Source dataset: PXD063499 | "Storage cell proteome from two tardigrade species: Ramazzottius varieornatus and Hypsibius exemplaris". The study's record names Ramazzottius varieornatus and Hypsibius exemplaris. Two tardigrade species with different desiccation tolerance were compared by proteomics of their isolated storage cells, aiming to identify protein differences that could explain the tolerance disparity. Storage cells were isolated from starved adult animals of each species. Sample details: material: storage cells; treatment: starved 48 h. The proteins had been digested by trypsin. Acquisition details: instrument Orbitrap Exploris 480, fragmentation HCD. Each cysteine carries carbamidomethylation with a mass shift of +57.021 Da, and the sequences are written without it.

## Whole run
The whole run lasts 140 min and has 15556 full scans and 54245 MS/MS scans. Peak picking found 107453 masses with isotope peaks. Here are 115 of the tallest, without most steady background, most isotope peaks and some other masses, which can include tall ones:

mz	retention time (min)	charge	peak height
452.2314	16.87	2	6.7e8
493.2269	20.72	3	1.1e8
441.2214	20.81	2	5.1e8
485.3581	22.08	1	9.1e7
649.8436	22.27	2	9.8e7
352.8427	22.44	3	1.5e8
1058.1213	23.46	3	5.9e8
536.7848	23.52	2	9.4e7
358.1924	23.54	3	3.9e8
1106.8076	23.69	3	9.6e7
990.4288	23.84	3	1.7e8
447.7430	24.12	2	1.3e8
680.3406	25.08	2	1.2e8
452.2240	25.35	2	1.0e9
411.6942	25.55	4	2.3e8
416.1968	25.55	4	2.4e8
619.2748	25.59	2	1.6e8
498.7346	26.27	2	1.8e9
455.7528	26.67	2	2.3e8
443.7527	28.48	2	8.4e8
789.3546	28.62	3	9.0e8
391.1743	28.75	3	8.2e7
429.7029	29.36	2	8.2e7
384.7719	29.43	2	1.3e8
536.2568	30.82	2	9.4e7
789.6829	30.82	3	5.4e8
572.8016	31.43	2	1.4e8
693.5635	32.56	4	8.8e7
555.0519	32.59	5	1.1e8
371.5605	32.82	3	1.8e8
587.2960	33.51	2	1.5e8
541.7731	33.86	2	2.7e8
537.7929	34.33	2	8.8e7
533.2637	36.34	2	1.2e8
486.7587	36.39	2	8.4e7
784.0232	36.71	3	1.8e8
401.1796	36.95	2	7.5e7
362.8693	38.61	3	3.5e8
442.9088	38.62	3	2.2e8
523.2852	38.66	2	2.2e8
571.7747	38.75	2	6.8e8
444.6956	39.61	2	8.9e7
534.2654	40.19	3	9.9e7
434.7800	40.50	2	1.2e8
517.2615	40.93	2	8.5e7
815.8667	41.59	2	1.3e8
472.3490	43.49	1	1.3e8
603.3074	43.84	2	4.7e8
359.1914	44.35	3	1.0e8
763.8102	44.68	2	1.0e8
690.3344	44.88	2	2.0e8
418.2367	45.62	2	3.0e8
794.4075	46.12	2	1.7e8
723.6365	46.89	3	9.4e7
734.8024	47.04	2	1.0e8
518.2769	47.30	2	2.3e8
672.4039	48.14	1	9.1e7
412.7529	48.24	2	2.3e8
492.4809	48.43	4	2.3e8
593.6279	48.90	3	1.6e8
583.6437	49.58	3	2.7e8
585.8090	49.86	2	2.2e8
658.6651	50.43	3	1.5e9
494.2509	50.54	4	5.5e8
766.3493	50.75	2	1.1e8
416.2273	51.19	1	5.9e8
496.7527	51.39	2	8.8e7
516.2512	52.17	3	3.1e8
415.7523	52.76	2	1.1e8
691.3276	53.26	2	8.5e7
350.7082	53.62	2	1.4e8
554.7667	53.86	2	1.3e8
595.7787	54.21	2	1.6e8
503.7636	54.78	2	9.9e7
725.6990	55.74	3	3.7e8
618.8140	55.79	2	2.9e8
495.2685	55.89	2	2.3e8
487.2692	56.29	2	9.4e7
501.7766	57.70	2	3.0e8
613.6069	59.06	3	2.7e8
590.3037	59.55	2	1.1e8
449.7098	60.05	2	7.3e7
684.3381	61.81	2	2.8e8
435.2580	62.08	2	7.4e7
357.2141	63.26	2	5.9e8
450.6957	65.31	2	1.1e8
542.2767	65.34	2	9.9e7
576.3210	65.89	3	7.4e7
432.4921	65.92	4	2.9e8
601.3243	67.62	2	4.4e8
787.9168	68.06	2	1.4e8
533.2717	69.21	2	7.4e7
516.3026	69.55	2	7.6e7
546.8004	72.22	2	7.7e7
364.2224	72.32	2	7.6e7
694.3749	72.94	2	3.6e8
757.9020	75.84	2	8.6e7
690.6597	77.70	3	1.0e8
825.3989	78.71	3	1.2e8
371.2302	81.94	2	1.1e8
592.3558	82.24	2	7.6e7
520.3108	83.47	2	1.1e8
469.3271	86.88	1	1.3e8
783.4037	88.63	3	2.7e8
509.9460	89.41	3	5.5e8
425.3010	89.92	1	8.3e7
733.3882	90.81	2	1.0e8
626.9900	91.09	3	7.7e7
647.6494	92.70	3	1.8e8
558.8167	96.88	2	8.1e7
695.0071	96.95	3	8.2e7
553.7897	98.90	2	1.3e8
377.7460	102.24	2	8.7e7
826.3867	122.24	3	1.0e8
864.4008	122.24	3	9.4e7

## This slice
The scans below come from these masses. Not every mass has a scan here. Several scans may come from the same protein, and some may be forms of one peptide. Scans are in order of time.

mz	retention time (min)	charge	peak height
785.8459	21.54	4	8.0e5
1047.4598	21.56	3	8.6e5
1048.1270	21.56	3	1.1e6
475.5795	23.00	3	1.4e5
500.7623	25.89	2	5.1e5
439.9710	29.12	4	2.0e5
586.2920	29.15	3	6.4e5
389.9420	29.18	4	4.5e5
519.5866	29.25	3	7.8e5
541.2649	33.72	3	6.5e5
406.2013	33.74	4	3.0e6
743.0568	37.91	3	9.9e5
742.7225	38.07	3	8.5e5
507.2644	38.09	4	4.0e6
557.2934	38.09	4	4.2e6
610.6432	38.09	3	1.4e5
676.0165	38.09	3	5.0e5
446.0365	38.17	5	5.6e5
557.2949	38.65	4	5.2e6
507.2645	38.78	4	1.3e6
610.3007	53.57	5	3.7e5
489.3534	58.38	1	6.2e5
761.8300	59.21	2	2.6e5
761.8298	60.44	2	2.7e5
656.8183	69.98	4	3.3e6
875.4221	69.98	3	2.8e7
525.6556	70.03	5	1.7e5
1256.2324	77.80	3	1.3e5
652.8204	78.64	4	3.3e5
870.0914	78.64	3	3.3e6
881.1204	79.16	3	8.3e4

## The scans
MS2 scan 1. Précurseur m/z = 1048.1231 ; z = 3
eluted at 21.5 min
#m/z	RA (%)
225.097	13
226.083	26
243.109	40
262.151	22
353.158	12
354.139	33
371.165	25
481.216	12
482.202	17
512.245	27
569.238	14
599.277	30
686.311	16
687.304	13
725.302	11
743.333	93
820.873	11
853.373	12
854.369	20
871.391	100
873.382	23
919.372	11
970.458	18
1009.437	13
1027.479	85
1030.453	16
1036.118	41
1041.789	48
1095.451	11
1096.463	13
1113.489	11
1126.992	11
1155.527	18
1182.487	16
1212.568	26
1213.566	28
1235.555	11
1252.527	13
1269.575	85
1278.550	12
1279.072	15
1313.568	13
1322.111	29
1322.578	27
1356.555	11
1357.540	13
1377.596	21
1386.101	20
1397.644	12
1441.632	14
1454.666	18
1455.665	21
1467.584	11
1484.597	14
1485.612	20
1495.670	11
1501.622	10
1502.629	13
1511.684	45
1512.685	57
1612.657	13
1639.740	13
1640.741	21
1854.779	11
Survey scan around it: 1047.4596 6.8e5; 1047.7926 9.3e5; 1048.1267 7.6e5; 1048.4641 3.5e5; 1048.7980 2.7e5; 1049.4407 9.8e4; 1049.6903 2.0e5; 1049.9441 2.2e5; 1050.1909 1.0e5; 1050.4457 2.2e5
Explained peaks: 871.391 [y8]; 743.333 [y7]; 1269.575 [y13]; 1027.479 [y10]; 1512.685 [y16 M+1]; 1041.789 [prec-18^3+]; 1511.684 [y16]; 243.109 [b2]; 354.139 [b3-17]; 599.277 [y5]; 1213.566 [y12 M+1]; 512.245 [y4]; 226.083 [b2-17]; 1212.568 [y12]; 371.165 [b3]; 262.151 [y2]; 1455.665 [y15 M+1]; 1377.596 [y28-17^2+]; 1640.741 [y17 M+1]; 1386.101 [y28^2+]; 1485.612 [b14-18 M+1]; 854.369 [y8-17]; 1454.666 [y15]; 970.458 [y9]; 1155.527 [y11]; 482.202 [b4-17]; 1182.487 [b11-18]; 686.311 [y6]; 569.238 [b5-17]; 1441.632 [y29-17^2+]; 1484.597 [b14-18]; 1612.657 [b15-18]; 1502.629 [b14]; 1313.568 [y27-17^2+]; 1357.540 [b13-17]; 1639.740 [y17]; 1096.463 [b10-18 M+1]; 225.097 [b2-18]; 481.216 [b4-18]; 1278.550 [y26^2+]; 1397.644 [y14]; 353.158 [b3-18]; 853.373 [y8-18]; 1126.992 [y23^2+]; 1854.779 [b18-18]; 1356.555 [b13-18]; 1095.451 [b10-18]
Peptide call: QNQQSSSQ(+0.98)HSSSSQQGGQGGQGVQGSSSYSR at M+1
Probability correct: 0.60
Other contenders: QNQQSSSQHSSSSQQGGQGGQGVQGSSSYSR at M+2, 0.15; QNQQSSSQHSSSSQQ(+0.98)GGQGGQGVQGSSSYSR at M+1, 0.10; QNQQSSSQHSSSSQ(+0.98)QGGQGGQGVQGSSSYSR at M+1, 0.05
From: Cytosolic-abundant heat soluble protein 3 (CAHS3, J7M3T1)

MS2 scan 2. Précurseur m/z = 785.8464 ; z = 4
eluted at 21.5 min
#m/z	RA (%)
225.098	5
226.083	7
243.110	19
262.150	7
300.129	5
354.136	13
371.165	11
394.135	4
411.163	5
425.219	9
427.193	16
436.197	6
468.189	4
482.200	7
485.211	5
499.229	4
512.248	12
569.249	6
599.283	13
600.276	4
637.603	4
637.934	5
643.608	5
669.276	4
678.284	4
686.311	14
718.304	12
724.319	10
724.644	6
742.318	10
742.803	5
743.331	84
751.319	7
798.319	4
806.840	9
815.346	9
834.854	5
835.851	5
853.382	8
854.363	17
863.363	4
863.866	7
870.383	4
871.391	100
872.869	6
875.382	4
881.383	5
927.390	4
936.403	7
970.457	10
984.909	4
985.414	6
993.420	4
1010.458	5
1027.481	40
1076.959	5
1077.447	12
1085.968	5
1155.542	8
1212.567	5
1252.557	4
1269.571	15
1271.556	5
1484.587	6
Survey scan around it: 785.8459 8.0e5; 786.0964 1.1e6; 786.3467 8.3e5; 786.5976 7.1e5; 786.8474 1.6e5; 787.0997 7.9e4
Explained peaks: 871.391 [y8]; 743.331 [y7]; 1027.481 [y10]; 243.110 [b2]; 854.363 [y8-17]; 427.193 [y8-18^2+]; 1269.571 [y13]; 686.311 [y6]; 354.136 [b3-17]; 599.283 [y5]; 512.248 [y4]; 1077.447 [b22-17^2+]; 371.165 [b3]; 742.318 [b7-18]; 970.457 [y9]; 815.346 [b15^2+]; 425.219 [y3]; 806.840 [b15-17^2+]; 1155.542 [y11]; 853.382 [y8-18]; 936.403 [b18^2+]; 262.150 [y2]; 863.866 [b17-17^2+]; 482.200 [b4-17]; 226.083 [b2-17]; 751.319 [b14^2+]; 985.414 [b20-17^2+ M+1]; 436.197 [y8^2+]; 1484.587 [b14-17]; 742.803 [b14-17^2+]; 1212.567 [y12]; 300.129 [int GGQG]; 1010.458 [y10-17]; 1271.556 [b26^2+]; 1076.959 [b22-18^2+]; 1085.968 [b22^2+]; 225.098 [b2-18]; 834.854 [b16-18^2+]; 881.383 [y27^3+]; 669.276 [y6-17]; 1252.557 [y13-17]; 993.420 [b20^2+]; 678.284 [b13-18^2+]; 927.390 [b18-18^2+]; 984.909 [b20-17^2+]; 870.383 [b8-18]; 875.382 [y18-18^2+]; 863.363 [b17-18^2+]; 499.229 [b4]
Peptide call: QNQQSSSQHSSSSQQGGQGGQGVQGSSSYSR
Probability correct: 0.99
From: Cytosolic-abundant heat soluble protein 3 (CAHS3, J7M3T1)

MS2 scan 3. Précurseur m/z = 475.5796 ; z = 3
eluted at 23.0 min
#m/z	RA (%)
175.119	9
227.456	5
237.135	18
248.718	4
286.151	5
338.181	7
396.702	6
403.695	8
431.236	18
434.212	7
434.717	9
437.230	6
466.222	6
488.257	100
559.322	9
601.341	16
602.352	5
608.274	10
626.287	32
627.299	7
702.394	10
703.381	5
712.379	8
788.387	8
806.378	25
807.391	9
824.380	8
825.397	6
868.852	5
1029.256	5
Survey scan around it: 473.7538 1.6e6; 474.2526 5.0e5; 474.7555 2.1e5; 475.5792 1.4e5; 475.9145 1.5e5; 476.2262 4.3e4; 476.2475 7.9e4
Explained peaks: 488.257 [y5]; 626.287 [b7]; 806.378 [b9-18]; 237.135 [b2]; 431.236 [y4]; 601.341 [y6]; 702.394 [y7]; 608.274 [b7-18]; 175.119 [y1]; 824.380 [b9]; 403.695 [b9-18^2+]; 338.181 [b3]; 286.151 [y2-17]
Peptide call: VHTSSGGPTIGGAQR
Probability correct: 0.99
From: Cytosolic-abundant heat soluble protein 3 (CAHS3, J7M3T1)

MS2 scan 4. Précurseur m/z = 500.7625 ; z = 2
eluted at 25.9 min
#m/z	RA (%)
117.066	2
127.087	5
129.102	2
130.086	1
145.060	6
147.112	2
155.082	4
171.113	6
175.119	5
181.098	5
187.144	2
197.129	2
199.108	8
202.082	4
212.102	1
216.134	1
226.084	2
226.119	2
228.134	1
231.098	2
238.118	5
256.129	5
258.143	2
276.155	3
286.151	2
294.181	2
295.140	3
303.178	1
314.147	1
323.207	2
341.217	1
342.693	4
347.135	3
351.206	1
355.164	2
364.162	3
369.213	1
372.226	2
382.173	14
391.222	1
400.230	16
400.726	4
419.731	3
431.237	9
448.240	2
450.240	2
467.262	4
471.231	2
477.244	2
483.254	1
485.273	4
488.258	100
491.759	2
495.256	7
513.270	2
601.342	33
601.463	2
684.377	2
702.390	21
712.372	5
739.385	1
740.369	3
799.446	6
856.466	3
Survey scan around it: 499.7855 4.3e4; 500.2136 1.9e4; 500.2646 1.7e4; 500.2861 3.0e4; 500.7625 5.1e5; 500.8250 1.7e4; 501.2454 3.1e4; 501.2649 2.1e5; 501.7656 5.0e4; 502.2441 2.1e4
Compared with scan 3, the neutral mass is about 424.21 Da lighter. Recurring here: that scan's y1, y4, y5, y6 and y7. Shifted by that mass: scan 3's b7 to 202.082 (b3 here).
Explained peaks: 488.258 [y5]; 601.342 [y6]; 702.390 [y7]; 400.230 [y8^2+]; 382.173 [b5-18]; 431.237 [y4]; 199.108 [int PT]; 495.256 [b6-18]; 145.060 [b2]; 799.446 [y8]; 171.113 [int IG]; 175.119 [y1]; 181.098 [int PT-18]; 238.118 [int GPT-18]; 256.129 [int GPT]; 127.087 [int GP-28]; 342.693 [y7-18^2+]; 155.082 [int GP]; 202.082 [b3]; 485.273 [a6]; 856.466 [y9]; 419.731 [y9-18^2+]; 513.270 [b6]; 471.231 [y5-17]; 491.759 [prec-18^2+]; 117.066 [a2]; 448.240 [y10-18^2+]; 286.151 [y2-17]; 684.377 [y7-18]; 314.147 [int GGAQ]; 212.102 [int GGP]; 228.134 [int IGG]; 303.178 [y2]; 369.213 [int GPTI]; 391.222 [y8-18^2+]
Peptide call: SGGPTIGGAQR
Probability correct: 0.99
From: Cytosolic-abundant heat soluble protein 3 (CAHS3, J7M3T1)

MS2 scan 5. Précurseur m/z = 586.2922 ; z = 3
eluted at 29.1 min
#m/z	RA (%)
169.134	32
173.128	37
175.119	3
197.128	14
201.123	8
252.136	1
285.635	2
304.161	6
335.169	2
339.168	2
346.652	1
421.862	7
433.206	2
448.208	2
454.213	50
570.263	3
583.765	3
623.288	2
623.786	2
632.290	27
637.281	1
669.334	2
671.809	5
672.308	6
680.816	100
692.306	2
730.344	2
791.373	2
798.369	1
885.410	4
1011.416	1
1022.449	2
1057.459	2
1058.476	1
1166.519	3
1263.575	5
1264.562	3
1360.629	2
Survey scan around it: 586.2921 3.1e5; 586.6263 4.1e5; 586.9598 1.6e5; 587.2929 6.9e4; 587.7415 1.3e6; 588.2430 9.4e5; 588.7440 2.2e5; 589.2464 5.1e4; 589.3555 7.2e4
Explained peaks: 680.816 [y12^2+]; 173.128 [a2]; 169.134 [int VP-28]; 632.290 [y11^2+]; 197.128 [int VP]; 201.123 [b2]; 304.161 [y2]; 672.308 [y12-17^2+]; 1263.575 [y11]; 671.809 [y12-18^2+]; 885.410 [y7]; 583.765 [y10^2+]; 175.119 [y1]; 570.263 [y4]; 1166.519 [y10]; 623.786 [y11-17^2+]; 1360.629 [y12]; 285.635 [y4^2+]; 623.288 [y11-18^2+]; 669.334 [y5]; 433.206 [y3]; 339.168 [int PPGS]; 730.344 [y13^2+]; 335.169 [y5^2+]; 1022.449 [y8]; 798.369 [y6]; 252.136 [int PPG]
Peptide call: TVPVPPGSHSEVHEER
Probability correct: 0.99
From: Cytosolic-abundant heat soluble protein 3 (CAHS3, J7M3T1)

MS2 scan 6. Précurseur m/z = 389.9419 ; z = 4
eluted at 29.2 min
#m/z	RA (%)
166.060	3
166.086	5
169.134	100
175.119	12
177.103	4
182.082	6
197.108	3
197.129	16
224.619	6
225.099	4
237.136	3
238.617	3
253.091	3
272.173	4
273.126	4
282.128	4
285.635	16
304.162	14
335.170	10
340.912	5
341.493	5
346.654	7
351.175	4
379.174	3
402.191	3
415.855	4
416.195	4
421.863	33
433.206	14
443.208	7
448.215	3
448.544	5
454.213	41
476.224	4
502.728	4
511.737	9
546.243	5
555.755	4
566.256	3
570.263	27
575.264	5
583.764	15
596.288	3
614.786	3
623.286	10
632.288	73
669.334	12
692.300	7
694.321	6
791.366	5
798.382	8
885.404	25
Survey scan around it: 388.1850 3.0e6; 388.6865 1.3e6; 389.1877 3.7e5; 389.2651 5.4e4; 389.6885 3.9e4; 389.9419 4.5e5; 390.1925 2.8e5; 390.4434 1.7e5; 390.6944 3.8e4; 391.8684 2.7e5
Against scan 5, this peptide measures about 200.12 Da lighter. The two peak together, so the shorter may have broken off the longer in the ion source. Shared peaks include that scan's y4, y4^2+, y5, y5^2+, y6, y7, y10^2+ and y11^2+.
Explained peaks: 169.134 [a2]; 632.288 [y11^2+]; 454.213 [y12^3+]; 421.863 [y11^3+]; 570.263 [y4]; 885.404 [y7]; 197.129 [b2]; 285.635 [y4^2+]; 583.764 [y10^2+]; 433.206 [y3]; 304.162 [y2]; 669.334 [y5]; 175.119 [y1]; 623.286 [y11-18^2+]; 335.170 [y5^2+]; 511.737 [y8^2+]; 798.382 [y6]; 443.208 [y7^2+]; 340.912 [y12^4+]; 546.243 [y9-18^2+]; 341.493 [y8^3+]; 476.224 [int PPGSH]; 225.099 [int SH]; 502.728 [y8-18^2+]; 379.174 [int PGSH]; 237.136 [int VH]
Peptide call: PVPPGSHSEVHEER
Probability correct: 0.99
From: Cytosolic-abundant heat soluble protein 3 (CAHS3, J7M3T1)

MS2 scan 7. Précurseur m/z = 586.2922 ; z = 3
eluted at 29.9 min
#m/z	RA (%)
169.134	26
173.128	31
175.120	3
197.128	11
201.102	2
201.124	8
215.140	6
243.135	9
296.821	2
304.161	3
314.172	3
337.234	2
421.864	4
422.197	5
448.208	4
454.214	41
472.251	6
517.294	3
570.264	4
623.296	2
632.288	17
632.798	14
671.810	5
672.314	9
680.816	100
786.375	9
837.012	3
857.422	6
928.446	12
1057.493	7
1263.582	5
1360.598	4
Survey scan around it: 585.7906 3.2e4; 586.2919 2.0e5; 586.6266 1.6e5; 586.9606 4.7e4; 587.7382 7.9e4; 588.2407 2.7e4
The same precursor as scan 5. Shared peaks include scan 5's b2, y1, y2, y4, y11, y11^2+ and y12^2+.
Explained peaks: 680.816 [y12^2+]; 173.128 [a2]; 169.134 [int VP-28]; 632.288 [y11^2+]; 197.128 [int VP]; 672.314 [y12-17^2+]; 201.124 [b2]; 1263.582 [y11]; 671.810 [y12-18^2+]; 1360.598 [y12]; 570.264 [y4]; 304.161 [y2]; 175.120 [y1]; 623.296 [y11-18^2+]
Peptide call: TVPVPPGSHSEVHEER
Probability correct: 0.90
From: Cytosolic-abundant heat soluble protein 3 (CAHS3, J7M3T1)

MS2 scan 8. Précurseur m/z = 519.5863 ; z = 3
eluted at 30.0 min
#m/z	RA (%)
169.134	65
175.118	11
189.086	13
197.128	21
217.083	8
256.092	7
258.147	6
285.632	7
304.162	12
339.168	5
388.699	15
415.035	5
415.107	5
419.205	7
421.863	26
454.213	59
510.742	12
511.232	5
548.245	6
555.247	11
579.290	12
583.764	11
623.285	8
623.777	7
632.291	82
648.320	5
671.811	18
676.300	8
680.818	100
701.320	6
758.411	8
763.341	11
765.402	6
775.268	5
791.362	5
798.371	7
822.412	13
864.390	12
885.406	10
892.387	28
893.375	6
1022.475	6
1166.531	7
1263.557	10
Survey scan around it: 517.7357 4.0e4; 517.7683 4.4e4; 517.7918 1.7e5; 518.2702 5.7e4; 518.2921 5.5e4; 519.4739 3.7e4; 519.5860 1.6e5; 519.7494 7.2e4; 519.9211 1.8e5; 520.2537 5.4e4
The same neutral mass as scan 6, at another charge. The peaks in common include scan 6's y2, y4^2+, y6, y7, y10^2+, y11^2+, y11^3+ and y12^3+.
Explained peaks: 680.818 [y12^2+]; 632.291 [y11^2+]; 169.134 [a2]; 454.213 [y12^3+]; 421.863 [y11^3+]; 197.128 [b2]; 671.811 [y12-18^2+]; 189.086 [int SE-28]; 304.162 [y2]; 583.764 [y10^2+]; 175.118 [y1]; 555.247 [y9^2+]; 885.406 [y7]; 1263.557 [y11]; 217.083 [int SE]; 623.285 [y11-18^2+]; 623.777 [y11-17^2+]; 1166.531 [y10]; 285.632 [y4^2+]; 798.371 [y6]; 1022.475 [y8]; 339.168 [int PPGS]
Peptide call: PVPPGSHSEVHEER
Probability correct: 0.99
From: Cytosolic-abundant heat soluble protein 3 (CAHS3, J7M3T1)

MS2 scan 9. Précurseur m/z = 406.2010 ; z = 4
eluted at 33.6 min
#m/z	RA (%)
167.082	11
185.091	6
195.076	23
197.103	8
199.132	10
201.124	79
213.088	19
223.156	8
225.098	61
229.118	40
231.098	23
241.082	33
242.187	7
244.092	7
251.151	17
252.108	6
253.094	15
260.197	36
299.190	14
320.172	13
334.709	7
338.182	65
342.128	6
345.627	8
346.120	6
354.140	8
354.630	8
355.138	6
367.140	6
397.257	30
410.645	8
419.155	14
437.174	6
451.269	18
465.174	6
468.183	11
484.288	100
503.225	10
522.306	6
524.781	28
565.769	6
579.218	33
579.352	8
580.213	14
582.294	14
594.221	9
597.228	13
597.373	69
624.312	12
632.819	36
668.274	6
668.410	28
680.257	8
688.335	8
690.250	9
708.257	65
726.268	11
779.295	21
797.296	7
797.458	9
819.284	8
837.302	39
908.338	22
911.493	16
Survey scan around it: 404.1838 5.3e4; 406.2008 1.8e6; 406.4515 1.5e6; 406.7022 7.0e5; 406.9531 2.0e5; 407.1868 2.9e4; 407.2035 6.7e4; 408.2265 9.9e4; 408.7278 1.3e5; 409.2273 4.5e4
Explained peaks: 484.288 [y4]; 201.124 [a2]; 597.373 [y5]; 338.182 [int LSH]; 225.098 [int SH]; 229.118 [b2]; 260.197 [y2]; 632.819 [y11^2+]; 397.257 [y3]; 668.410 [y6]; 524.781 [y9^2+]; 231.098 [int ET]; 213.088 [int ET-18]; 451.269 [int LSHL]; 251.151 [int HL]; 911.493 [y8]; 253.094 [int DH]; 299.190 [y5^2+]; 582.294 [y10^2+]; 320.172 [int LSH-18]; 468.183 [int TDHN]; 199.132 [y3^2+]; 797.458 [y7]; 688.335 [y12-18^2+]; 197.103 [int SH-28]; 354.140 [int TDH]; 223.156 [int HL-28]; 334.709 [y6^2+]; 242.187 [y2-18]; 244.092 [int NE]; 252.108 [int HN]; 367.140 [int DHN]
Peptide call: VEETDHNEALSHLK
Probability correct: 0.99
From: NAC-A/B domain-containing protein (RvY_00073-1, A0A1D1ULF6)

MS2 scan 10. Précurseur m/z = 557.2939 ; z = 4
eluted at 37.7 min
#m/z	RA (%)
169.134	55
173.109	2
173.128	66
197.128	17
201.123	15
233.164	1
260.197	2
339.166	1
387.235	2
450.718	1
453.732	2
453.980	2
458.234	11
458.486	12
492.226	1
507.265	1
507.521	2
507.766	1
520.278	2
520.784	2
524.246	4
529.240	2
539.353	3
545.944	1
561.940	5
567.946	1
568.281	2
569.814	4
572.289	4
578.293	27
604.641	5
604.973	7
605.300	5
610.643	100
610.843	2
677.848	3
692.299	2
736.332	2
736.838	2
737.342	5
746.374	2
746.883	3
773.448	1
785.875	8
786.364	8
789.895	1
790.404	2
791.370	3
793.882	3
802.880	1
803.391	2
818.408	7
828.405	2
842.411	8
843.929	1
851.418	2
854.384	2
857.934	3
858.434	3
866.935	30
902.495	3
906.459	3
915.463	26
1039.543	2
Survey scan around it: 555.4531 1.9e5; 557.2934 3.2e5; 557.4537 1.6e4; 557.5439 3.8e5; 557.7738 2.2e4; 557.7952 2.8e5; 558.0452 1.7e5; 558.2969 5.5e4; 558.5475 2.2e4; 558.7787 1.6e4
Compared with scan 5, this peptide measures about 469.29 Da heavier. Shared peaks include scan 5's b2. Shifted by that mass, divided by the ion's charge: scan 5's y2 to 773.448 (y6 here), y3 to 902.495 (y7 here), y4 to 1039.543 (y8 here), y4^2+ to 520.278 (y8^2+ here), y5^2+ to 569.814 (y9^2+ here).
Explained peaks: 610.643 [y16^3+]; 173.128 [a2]; 169.134 [int VP-28]; 866.935 [y15^2+]; 578.293 [y15^3+]; 915.463 [y16^2+]; 197.128 [int VP]; 201.123 [b2]; 818.408 [y14^2+]; 569.814 [y9^2+]; 858.434 [y15-18^2+ M+1]; 677.848 [y11^2+]; 906.459 [y16-18^2+]; 746.883 [y12^2+ M+1]; 857.934 [y15-18^2+]; 902.495 [y7]; 520.784 [y8^2+ M+1]; 520.278 [y8^2+]; 260.197 [y2]; 746.374 [y12^2+]; 387.235 [y6^2+]; 1039.543 [y8]; 545.944 [y14^3+]; 789.895 [y13^2+]; 773.448 [y6]; 339.166 [int PPGS]; 507.265 [y18^4+]
Peptide call: TVPVPPGSHSEVHEEREVIK
Probability correct: 0.99
From: Cytosolic-abundant heat soluble protein 3 (CAHS3, J7M3T1)

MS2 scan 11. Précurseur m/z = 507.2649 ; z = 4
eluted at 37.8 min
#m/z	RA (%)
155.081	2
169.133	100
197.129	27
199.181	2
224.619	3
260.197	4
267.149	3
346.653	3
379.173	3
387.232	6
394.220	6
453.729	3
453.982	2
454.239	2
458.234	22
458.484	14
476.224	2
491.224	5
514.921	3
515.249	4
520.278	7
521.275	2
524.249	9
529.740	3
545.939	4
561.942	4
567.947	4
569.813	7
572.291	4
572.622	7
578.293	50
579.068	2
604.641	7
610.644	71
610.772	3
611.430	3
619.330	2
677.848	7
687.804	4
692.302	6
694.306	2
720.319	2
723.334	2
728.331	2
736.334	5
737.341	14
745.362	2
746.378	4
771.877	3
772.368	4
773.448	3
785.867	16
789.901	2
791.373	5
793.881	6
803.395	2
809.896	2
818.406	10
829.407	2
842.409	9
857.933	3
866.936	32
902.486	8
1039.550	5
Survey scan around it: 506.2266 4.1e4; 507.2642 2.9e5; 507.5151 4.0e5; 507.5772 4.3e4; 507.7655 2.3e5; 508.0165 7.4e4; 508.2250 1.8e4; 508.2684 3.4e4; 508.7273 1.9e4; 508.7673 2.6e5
Compared with scan 10, this peptide measures about 200.12 Da lighter. The two peak together, so the shorter may have broken off the longer in the ion source. Shared peaks include scan 10's y11^2+, y12^2+, y13^2+, y14^2+, y14^3+, y15^2+, y15^3+ and y16^3+.
Explained peaks: 169.133 [a2]; 610.644 [y16^3+]; 578.293 [y15^3+]; 866.936 [y15^2+]; 197.129 [b2]; 458.234 [y16^4+]; 458.484 [y16^4+ M+1]; 818.406 [y14^2+]; 902.486 [y7]; 677.848 [y11^2+]; 520.278 [y8^2+]; 569.813 [y9^2+]; 387.232 [y6^2+]; 1039.550 [y8]; 260.197 [y2]; 545.939 [y14^3+]; 746.378 [y12^2+]; 773.448 [y6]; 857.933 [y15-18^2+]; 379.173 [int PGSH]; 789.901 [y13^2+]; 809.896 [y14-17^2+]; 155.081 [int PG]; 476.224 [int PPGSH]
Peptide call: PVPPGSHSEVHEEREVIK
Probability correct: 0.99
From: Cytosolic-abundant heat soluble protein 3 (CAHS3, J7M3T1)

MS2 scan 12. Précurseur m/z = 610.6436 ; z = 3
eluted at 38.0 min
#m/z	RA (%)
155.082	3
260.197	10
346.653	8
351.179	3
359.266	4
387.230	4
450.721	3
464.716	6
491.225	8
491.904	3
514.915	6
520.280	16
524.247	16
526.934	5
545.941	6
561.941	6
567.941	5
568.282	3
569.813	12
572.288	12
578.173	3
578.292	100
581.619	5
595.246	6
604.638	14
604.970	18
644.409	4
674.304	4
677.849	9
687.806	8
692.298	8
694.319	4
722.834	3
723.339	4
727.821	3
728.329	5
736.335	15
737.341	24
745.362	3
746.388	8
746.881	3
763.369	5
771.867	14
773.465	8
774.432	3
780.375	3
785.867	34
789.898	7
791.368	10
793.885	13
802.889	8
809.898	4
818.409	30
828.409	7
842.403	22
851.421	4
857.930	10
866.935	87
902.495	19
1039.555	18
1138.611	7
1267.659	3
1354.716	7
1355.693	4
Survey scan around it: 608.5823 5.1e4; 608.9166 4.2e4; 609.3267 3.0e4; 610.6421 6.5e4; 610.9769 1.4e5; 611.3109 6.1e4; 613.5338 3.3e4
Against scan 11, this peptide measures about 196.12 Da lighter. The two peak together, so the shorter may have broken off the longer in the ion source. The peaks in common include that scan's y9^2+, y11^2+, y12^2+, y13^2+, y14^2+, y14^3+, y15^2+ and y15^3+.
Explained peaks: 578.292 [y15^3+]; 866.935 [y15^2+]; 785.867 [b14^2+]; 818.409 [y14^2+]; 842.403 [b15^2+]; 902.495 [y7]; 604.970 [prec-17^3+]; 1039.555 [y8]; 520.280 [y8^2+]; 736.335 [b13^2+]; 604.638 [prec-18^3+]; 569.813 [y9^2+]; 791.368 [b8]; 857.930 [y15-18^2+]; 260.197 [y2]; 677.849 [y11^2+]; 692.298 [b7]; 746.388 [y12^2+]; 346.653 [b7^2+]; 789.898 [y13^2+]; 1138.611 [y9]; 595.246 [int PGSHSE]; 545.941 [y14^3+]; 464.716 [b9^2+]; 763.369 [a8]; 526.934 [y13^3+]; 387.230 [y6^2+]; 809.898 [y14-17^2+]; 644.409 [y5]; 359.266 [y3]; 155.082 [int PG]; 1267.659 [y10]; 727.821 [b13-17^2+]
Peptide call: PPGSHSEVHEEREVIK
Probability correct: 0.99
From: Cytosolic-abundant heat soluble protein 3 (CAHS3, J7M3T1)

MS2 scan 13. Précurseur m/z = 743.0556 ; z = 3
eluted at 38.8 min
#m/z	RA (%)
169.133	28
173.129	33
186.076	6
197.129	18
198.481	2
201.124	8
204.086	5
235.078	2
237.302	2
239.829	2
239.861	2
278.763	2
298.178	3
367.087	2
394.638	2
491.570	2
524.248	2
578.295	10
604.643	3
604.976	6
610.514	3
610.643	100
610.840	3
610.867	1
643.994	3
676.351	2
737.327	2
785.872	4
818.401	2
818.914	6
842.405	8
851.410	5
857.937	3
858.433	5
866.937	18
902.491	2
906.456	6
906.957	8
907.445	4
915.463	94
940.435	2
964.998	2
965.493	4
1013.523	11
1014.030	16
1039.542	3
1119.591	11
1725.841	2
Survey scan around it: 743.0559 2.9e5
Explained peaks: 915.463 [y16^2+]; 173.129 [a2]; 169.133 [int VP-28]; 197.129 [int VP]; 866.937 [y15^2+]; 1014.030 [y18^2+ M+1]; 1013.523 [y18^2+]; 201.124 [b2]; 906.957 [y16-17^2+]; 906.456 [y16-18^2+]; 858.433 [y15-18^2+ M+1]; 965.493 [y17^2+ M+1]; 857.937 [y15-18^2+]; 298.178 [b3]; 964.998 [y17^2+]; 902.491 [y7]
Peptide call: TVPVPPGSHSEVHEEREVIK at M+1
Probability correct: 0.90
From: Cytosolic-abundant heat soluble protein 3 (CAHS3, J7M3T1)

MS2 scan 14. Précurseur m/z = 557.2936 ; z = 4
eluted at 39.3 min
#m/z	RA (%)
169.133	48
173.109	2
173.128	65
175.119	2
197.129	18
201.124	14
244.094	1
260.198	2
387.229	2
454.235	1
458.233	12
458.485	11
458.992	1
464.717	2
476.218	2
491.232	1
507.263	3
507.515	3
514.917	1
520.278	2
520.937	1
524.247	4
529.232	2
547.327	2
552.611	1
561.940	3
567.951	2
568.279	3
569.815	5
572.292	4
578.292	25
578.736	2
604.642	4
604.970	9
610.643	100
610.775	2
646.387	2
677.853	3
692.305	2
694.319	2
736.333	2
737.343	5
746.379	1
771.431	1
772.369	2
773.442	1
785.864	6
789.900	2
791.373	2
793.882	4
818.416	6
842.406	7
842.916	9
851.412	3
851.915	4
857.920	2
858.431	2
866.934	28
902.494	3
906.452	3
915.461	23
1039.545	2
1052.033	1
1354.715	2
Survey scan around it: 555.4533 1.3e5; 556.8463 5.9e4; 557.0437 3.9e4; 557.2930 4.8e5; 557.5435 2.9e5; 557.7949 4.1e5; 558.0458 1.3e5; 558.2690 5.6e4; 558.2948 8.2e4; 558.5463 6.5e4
Same precursor as scan 10, but 2 min later. Shared peaks include scan 10's y12^2+, y13^2+, y14^2+, y15^2+, y15^3+, y16^2+, y16^3+ and y18^4+.
Explained peaks: 610.643 [y16^3+]; 173.128 [a2]; 169.133 [int VP-28]; 866.934 [y15^2+]; 578.292 [y15^3+]; 915.461 [y16^2+]; 197.129 [int VP]; 201.124 [b2]; 818.416 [y14^2+]; 569.815 [y9^2+]; 507.263 [y18^4+]; 902.494 [y7]; 507.515 [y18^4+ M+1]; 906.452 [y16-18^2+]; 677.853 [y11^2+]; 520.278 [y8^2+]; 1039.545 [y8]; 789.900 [y13^2+]; 387.229 [y6^2+]; 858.431 [y15-17^2+]; 260.198 [y2]; 857.920 [y15-18^2+]; 773.442 [y6]; 746.379 [y12^2+]
Peptide call: TVPVPPGSHSEVHEEREVIK
Probability correct: 0.99
From: Cytosolic-abundant heat soluble protein 3 (CAHS3, J7M3T1)

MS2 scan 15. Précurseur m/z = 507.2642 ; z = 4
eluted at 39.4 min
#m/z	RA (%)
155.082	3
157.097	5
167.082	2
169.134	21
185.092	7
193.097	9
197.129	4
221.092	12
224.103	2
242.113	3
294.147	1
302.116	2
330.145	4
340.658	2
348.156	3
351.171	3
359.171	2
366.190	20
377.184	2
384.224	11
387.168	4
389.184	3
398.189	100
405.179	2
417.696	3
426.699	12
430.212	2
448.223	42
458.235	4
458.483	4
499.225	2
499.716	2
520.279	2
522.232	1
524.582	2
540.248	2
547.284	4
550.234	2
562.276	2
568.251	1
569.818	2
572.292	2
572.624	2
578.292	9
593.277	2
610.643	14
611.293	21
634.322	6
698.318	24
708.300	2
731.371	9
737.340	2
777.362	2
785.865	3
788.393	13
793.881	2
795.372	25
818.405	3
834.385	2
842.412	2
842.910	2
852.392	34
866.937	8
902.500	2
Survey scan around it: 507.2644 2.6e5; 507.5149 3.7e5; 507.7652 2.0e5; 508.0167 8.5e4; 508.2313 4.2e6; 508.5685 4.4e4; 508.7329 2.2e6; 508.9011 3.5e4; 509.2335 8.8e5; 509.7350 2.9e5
The same precursor as scan 11, but 2 min later. The peaks in common include scan 11's y7, y8^2+, y9^2+, y14^2+, y15^2+, y15^3+, y16^3+ and y16^4+.
Explained peaks: 169.134 [a2]; 610.643 [y16^3+]; 578.292 [y15^3+]; 866.937 [y15^2+]; 197.129 [b2]; 458.483 [y16^4+ M+1]; 458.235 [y16^4+]; 818.405 [y14^2+]; 569.818 [y9^2+]; 834.385 [b15^2+]; 902.500 [y7]; 520.279 [y8^2+]
Peptide call: PVPPGSHSEVHEEREVIK
Probability correct: 0.70
From: Cytosolic-abundant heat soluble protein 3 (CAHS3, J7M3T1), if the peptide is right

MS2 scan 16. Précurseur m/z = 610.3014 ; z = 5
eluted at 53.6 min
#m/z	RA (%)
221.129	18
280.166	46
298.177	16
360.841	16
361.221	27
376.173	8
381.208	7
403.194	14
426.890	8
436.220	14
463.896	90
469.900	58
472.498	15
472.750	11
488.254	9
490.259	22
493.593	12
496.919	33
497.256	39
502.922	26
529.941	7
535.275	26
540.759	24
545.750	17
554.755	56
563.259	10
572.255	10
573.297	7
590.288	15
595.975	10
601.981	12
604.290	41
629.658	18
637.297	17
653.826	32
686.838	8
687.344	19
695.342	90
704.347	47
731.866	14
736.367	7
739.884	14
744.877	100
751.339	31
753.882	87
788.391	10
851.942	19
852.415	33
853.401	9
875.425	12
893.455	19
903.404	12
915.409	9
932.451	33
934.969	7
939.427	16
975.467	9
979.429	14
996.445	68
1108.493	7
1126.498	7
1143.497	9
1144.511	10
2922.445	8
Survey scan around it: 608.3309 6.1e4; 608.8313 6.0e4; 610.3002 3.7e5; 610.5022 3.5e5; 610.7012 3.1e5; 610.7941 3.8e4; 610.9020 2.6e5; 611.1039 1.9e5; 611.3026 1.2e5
Explained peaks: 744.877 [b14-18^2+]; 695.342 [b13-18^2+]; 753.882 [b14^2+]; 996.445 [y9]; 469.900 [b13^3+]; 554.755 [b10^2+]; 704.347 [b13^2+]; 280.166 [int TVP-18]; 604.290 [b11^2+]; 653.826 [b12^2+]; 751.339 [y6]; 361.221 [y3]; 502.922 [b14^3+]; 535.275 [b15^3+]; 490.259 [y4]; 687.344 [y6-64]; 851.942 [b16^2+]; 893.455 [b17-18^2+]; 545.750 [b10-18^2+]; 637.297 [y5]; 298.177 [int TVP]; 939.427 [y8]; 436.220 [b12^3+]; 403.194 [b11^3+]; 979.429 [y9-17]; 601.981 [b17^3+]; 875.425 [y24^3+]; 563.259 [y10-18^2+]; 572.255 [y10^2+]; 788.391 [y7-64]; 853.401 [b24^3+]; 1143.497 [y10]; 376.173 [y6^2+]; 1108.493 [b10]; 1126.498 [y10-17]; 573.297 [y5-64]
Peptide call: HGTKTESETHVVTVPVTTFGSTNM(+15.99)ESVR
Probability correct: 0.99
From: Cytosolic-abundant heat soluble protein 3 (CAHS3, J7M3T1)

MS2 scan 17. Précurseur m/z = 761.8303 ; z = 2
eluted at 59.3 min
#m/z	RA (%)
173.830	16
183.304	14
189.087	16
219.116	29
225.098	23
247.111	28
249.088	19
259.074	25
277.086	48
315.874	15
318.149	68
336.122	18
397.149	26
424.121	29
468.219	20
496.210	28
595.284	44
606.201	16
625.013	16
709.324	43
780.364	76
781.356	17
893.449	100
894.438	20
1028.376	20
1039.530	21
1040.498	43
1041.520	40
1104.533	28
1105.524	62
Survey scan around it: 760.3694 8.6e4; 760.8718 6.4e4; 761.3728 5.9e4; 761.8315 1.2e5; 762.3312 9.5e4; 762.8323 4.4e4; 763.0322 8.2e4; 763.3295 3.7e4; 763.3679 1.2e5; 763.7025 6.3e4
Explained peaks: 893.449 [b9]; 780.364 [b8]; 1105.524 [b11-64]; 277.086 [int M(+15.99)E]; 595.284 [b6]; 709.324 [b7]; 1040.498 [b10]; 424.121 [int M(+15.99)EM(+15.99)]; 496.210 [b5]; 397.149 [b4]; 259.074 [int M(+15.99)E-18]; 225.098 [b2]; 468.219 [a5]; 336.122 [y3-18]; 189.087 [y2-18]
Peptide call: HSGDVVNAIM(+15.99)EM(+15.99)TS
Probability correct: 0.99
From: NAC-A/B domain-containing protein (RvY_00073-1, A0A1D1ULF6)

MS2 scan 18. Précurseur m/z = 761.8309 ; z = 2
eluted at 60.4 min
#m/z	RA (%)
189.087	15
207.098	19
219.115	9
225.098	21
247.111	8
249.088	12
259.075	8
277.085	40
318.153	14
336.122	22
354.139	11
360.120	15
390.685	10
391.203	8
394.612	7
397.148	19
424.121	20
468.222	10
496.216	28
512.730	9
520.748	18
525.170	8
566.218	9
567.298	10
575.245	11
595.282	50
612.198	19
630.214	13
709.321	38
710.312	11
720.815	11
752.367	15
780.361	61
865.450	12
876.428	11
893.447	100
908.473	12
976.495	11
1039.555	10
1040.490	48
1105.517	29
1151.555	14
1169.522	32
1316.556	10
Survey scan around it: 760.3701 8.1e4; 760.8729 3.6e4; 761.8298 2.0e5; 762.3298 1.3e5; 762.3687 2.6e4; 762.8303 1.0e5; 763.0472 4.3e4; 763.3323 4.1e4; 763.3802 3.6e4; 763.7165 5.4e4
The same precursor as scan 17. The peaks in common include scan 17's b2, b4, b5, b6, b7, b8, b9 and b10.
Explained peaks: 893.447 [b9]; 780.361 [b8]; 595.282 [b6]; 1040.490 [b10]; 277.085 [int M(+15.99)E]; 709.321 [b7]; 1169.522 [b11]; 496.216 [b5]; 336.122 [y3-18]; 225.098 [b2]; 424.121 [int M(+15.99)EM(+15.99)]; 612.198 [y5-18]; 207.098 [y2]; 397.148 [b4]; 520.748 [b10^2+]; 189.087 [y2-18]; 752.367 [a8]; 630.214 [y5]; 865.450 [a9]; 249.088 [int M(+15.99)T]; 876.428 [b9-17]; 354.139 [y3]; 390.685 [b8^2+]; 1316.556 [b12]; 468.222 [a5]; 259.075 [int M(+15.99)E-18]; 525.170 [int M(+15.99)EM(+15.99)T]
Peptide call: HSGDVVNAIM(+15.99)EM(+15.99)TS
Probability correct: 0.99
From: NAC-A/B domain-containing protein (RvY_00073-1, A0A1D1ULF6)

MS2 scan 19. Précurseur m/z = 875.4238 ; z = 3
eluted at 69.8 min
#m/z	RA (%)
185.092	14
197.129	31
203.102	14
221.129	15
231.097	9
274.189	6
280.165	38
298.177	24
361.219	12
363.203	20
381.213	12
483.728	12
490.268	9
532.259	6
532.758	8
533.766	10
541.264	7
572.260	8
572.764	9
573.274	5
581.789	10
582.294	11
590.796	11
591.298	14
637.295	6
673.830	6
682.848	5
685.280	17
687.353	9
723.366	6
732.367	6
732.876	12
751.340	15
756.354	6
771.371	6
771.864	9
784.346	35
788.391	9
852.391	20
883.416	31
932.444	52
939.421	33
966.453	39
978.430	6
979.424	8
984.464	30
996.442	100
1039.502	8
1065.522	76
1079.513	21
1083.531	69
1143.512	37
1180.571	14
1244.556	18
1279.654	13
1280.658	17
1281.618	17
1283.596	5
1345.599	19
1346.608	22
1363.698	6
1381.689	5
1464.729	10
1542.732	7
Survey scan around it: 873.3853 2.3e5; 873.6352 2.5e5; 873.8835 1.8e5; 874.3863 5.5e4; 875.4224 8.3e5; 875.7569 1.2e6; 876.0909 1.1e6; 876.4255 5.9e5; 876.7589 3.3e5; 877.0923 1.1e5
Against scan 16, the neutral mass is about 423.22 Da lighter. Recurring here: scan 16's y3, y5, y6, y8, y9, y10 and y10^2+. Shifted by that mass: scan 16's b10 to 685.280 (b6 here).
Explained peaks: 996.442 [y9]; 1065.522 [b10-18]; 1083.531 [b10]; 932.444 [y9-64]; 966.453 [b9-18]; 280.165 [int TVP-18]; 1143.512 [y10]; 784.346 [b7]; 939.421 [y8]; 883.416 [b8]; 197.129 [int VP]; 984.464 [b9]; 298.177 [int TVP]; 1346.608 [y12 M+1]; 1079.513 [y10-64]; 852.391 [y7]; 1345.599 [y12]; 1244.556 [y11]; 1280.658 [b12 M+1]; 685.280 [b6]; 751.340 [y6]; 203.102 [a2]; 591.298 [b11^2+ M+1]; 1279.654 [b12]; 361.219 [y3]; 483.728 [b9-18^2+]; 590.796 [b11^2+]; 582.294 [b11-18^2+ M+1]; 581.789 [b11-18^2+]; 788.391 [y7-64]; 572.764 [y10^2+ M+1]; 231.097 [b2]; 979.424 [y9-17]; 572.260 [y10^2+]; 756.354 [a7]; 732.367 [b14-18^2+]; 771.371 [y14^2+]; 274.189 [y2]; 637.295 [y5]; 978.430 [y9-18]
Peptide call: TESETHVVTVPVTTFGSTNM(+15.99)ESVR
Probability correct: 0.99
From: Cytosolic-abundant heat soluble protein 3 (CAHS3, J7M3T1)

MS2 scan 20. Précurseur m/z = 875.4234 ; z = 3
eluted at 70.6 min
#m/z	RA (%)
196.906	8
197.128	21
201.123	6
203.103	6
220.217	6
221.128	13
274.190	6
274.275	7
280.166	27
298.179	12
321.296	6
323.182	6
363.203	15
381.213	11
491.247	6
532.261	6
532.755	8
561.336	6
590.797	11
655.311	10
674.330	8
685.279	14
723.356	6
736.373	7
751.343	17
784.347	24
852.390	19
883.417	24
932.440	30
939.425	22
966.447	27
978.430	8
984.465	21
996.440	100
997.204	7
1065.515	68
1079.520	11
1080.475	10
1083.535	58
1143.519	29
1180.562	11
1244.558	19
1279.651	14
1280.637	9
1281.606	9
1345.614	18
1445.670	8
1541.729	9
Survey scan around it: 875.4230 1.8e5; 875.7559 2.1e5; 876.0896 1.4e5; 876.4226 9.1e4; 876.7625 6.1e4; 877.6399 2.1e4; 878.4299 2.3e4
Same precursor as scan 19. Shared peaks include scan 19's y2, y6, y7, y8, y9, y10, y11 and y12.
Explained peaks: 996.440 [y9]; 1065.515 [b10-18]; 1083.535 [b10]; 932.440 [y9-64]; 1143.519 [y10]; 966.447 [b9-18]; 280.166 [int TVP-18]; 883.417 [b8]; 784.347 [b7]; 939.425 [y8]; 984.465 [b9]; 197.128 [int VP]; 852.390 [y7]; 1244.558 [y11]; 1345.614 [y12]; 751.343 [y6]; 1279.651 [b12]; 685.279 [b6]; 298.179 [int TVP]; 590.797 [b11^2+]; 1079.520 [y10-64]; 1180.562 [y11-64]; 1281.606 [y12-64]; 1541.729 [y14]; 978.430 [y9-18]; 203.103 [a2]; 274.190 [y2]; 201.123 [int VT]
Peptide call: TESETHVVTVPVTTFGSTNM(+15.99)ESVR
Probability correct: 0.99
From: Cytosolic-abundant heat soluble protein 3 (CAHS3, J7M3T1)

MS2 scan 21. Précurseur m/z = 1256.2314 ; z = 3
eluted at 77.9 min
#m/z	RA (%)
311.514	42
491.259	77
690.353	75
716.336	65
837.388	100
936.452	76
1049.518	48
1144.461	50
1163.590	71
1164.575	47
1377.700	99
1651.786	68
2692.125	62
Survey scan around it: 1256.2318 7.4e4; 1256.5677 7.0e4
Explained peaks: 837.388 [y8]; 1377.700 [y13]; 491.259 [y5]; 936.452 [y9]; 690.353 [y7]; 1163.590 [y11]; 716.336 [b6]
Peptide call: SKIEEEPEEEEGEVDETGVDSADVNLVM(+15.99)AQSGATR at M+1
Probability correct: 0.60
From: NAC-A/B domain-containing protein (RvY_00073-1, A0A1D1ULF6), if the peptide is right

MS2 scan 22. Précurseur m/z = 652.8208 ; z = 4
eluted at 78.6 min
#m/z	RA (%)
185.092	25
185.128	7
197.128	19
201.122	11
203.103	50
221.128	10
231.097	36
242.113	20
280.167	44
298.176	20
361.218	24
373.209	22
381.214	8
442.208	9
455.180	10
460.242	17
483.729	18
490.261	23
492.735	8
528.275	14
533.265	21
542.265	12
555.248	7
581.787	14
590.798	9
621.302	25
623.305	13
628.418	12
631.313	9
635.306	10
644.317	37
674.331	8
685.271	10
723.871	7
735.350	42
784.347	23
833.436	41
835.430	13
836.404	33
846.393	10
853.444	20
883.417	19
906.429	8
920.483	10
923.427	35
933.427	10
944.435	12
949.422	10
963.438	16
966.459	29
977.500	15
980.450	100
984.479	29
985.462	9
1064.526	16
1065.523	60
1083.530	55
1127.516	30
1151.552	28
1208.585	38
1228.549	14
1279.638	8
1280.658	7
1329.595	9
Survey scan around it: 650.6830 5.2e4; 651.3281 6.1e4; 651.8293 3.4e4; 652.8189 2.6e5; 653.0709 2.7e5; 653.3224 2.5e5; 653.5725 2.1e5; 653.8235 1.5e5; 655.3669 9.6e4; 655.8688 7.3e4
Compared with scan 20, this peptide measures about 15.99 Da lighter. Recurring here: scan 20's b6, b7, b8, b9, b10, b11^2+ and b12. Moved by the same mass: that scan's y6 to 735.350, y7 to 836.404, y8 to 923.427, y9 to 980.450, y10 to 1127.516.
Explained peaks: 980.450 [y9]; 1065.523 [b10-18]; 1083.530 [b10]; 203.103 [a2]; 280.167 [int TVP-18]; 735.350 [y6]; 1208.585 [b23-18^2+]; 231.097 [b2]; 923.427 [y8]; 836.404 [y7]; 1127.516 [y10]; 984.479 [b9]; 966.459 [b9-18]; 621.302 [y5]; 361.218 [y3]; 490.261 [y4]; 784.347 [b7]; 533.265 [b10-18^2+]; 298.176 [int TVP]; 883.417 [b8]; 197.128 [int VP]; 483.729 [b9-18^2+]; 963.438 [y9-17]; 1228.549 [y11]; 581.787 [b11-18^2+]; 542.265 [b10^2+]; 201.122 [int VT]; 685.271 [b6]; 985.462 [b19-18^2+]; 590.798 [b11^2+]; 1329.595 [y12]; 442.208 [b8^2+]; 631.313 [b12-18^2+]; 492.735 [b9^2+]; 1279.638 [b12]; 555.248 [y10-18^2+]
Peptide call: TESETHVVTVPVTTFGSTNMESVR
Probability correct: 0.99
From: Cytosolic-abundant heat soluble protein 3 (CAHS3, J7M3T1)

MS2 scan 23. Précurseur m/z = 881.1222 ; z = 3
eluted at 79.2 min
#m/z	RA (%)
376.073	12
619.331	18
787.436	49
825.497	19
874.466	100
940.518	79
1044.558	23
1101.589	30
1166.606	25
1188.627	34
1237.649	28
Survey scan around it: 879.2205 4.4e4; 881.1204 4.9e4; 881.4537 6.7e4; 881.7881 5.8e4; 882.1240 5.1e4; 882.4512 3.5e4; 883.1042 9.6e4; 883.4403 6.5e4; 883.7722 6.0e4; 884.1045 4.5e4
Explained peaks: 874.466 [y10]; 940.518 [b8]; 787.436 [y9]; 1188.627 [y14]; 1101.589 [y13]; 1237.649 [b11]; 1166.606 [b10]; 1044.558 [y12]; 825.497 [b7]; 619.331 [b11^2+]
Peptide call: IRQLNLSDPEASESGGISGGGDLGLAK
Probability correct: 0.90
From: NAC-A/B domain-containing protein (RvY_00073-1, A0A1D1ULF6)

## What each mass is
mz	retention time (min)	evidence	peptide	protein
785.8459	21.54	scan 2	QNQQSSSQHSSSSQQGGQGGQGVQGSSSYSR	CAHS3
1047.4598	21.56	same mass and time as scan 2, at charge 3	QNQQSSSQHSSSSQQGGQGGQGVQGSSSYSR	CAHS3
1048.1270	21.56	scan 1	QNQQSSSQ(+0.98)HSSSSQQGGQGGQGVQGSSSYSR at M+1 (uncertain)	CAHS3
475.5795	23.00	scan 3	VHTSSGGPTIGGAQR	CAHS3
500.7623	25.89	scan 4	SGGPTIGGAQR	CAHS3
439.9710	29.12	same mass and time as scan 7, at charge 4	TVPVPPGSHSEVHEER	CAHS3
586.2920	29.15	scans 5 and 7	TVPVPPGSHSEVHEER	CAHS3
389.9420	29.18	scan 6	PVPPGSHSEVHEER	CAHS3
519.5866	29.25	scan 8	PVPPGSHSEVHEER	CAHS3
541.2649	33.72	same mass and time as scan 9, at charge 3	VEETDHNEALSHLK	NAC-A/B domain-containing protein (A0A1D1ULF6)
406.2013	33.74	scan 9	VEETDHNEALSHLK	NAC-A/B domain-containing protein (A0A1D1ULF6)
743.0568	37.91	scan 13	TVPVPPGSHSEVHEEREVIK at M+1	CAHS3
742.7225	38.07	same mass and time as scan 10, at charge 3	TVPVPPGSHSEVHEEREVIK	CAHS3
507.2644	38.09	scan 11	PVPPGSHSEVHEEREVIK	CAHS3
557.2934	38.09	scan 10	TVPVPPGSHSEVHEEREVIK	CAHS3
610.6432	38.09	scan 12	PPGSHSEVHEEREVIK	CAHS3
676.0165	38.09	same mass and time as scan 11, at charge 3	PVPPGSHSEVHEEREVIK	CAHS3
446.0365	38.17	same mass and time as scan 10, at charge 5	TVPVPPGSHSEVHEEREVIK	CAHS3
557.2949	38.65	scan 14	TVPVPPGSHSEVHEEREVIK	CAHS3
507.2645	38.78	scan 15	PVPPGSHSEVHEEREVIK (uncertain)	CAHS3, if the peptide is right
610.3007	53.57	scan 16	HGTKTESETHVVTVPVTTFGSTNM(+15.99)ESVR	CAHS3
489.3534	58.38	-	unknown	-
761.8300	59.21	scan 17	HSGDVVNAIM(+15.99)EM(+15.99)TS	NAC-A/B domain-containing protein (A0A1D1ULF6)
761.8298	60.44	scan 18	HSGDVVNAIM(+15.99)EM(+15.99)TS	NAC-A/B domain-containing protein (A0A1D1ULF6)
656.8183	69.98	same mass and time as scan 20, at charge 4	TESETHVVTVPVTTFGSTNM(+15.99)ESVR	CAHS3
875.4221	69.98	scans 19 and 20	TESETHVVTVPVTTFGSTNM(+15.99)ESVR	CAHS3
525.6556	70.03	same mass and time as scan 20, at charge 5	TESETHVVTVPVTTFGSTNM(+15.99)ESVR	CAHS3
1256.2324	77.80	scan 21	SKIEEEPEEEEGEVDETGVDSADVNLVM(+15.99)AQSGATR at M+1 (uncertain)	NAC-A/B domain-containing protein (A0A1D1ULF6), if the peptide is right
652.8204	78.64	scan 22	TESETHVVTVPVTTFGSTNMESVR	CAHS3
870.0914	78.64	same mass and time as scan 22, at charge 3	TESETHVVTVPVTTFGSTNMESVR	CAHS3
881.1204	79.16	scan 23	IRQLNLSDPEASESGGISGGGDLGLAK	NAC-A/B domain-containing protein (A0A1D1ULF6)

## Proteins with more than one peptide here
- Scans 1, 2, 3, 4, 5, 6, 7, 8, 10, 11, 12, 13, 14, 16, 19, 20 and 22: 10 peptides of Cytosolic-abundant heat soluble protein 3 (CAHS3, J7M3T1). These scans cover residues 5-35 and 38-100 of its 303 residues. Scan 15 may belong here too.
- Scans 9, 17, 18 and 23: 3 peptides of NAC-A/B domain-containing protein (RvY_00073-1, A0A1D1ULF6). These scans cover residues 145-158, 163-189 and 234-247 of its 247 residues. Scan 21 may belong here too.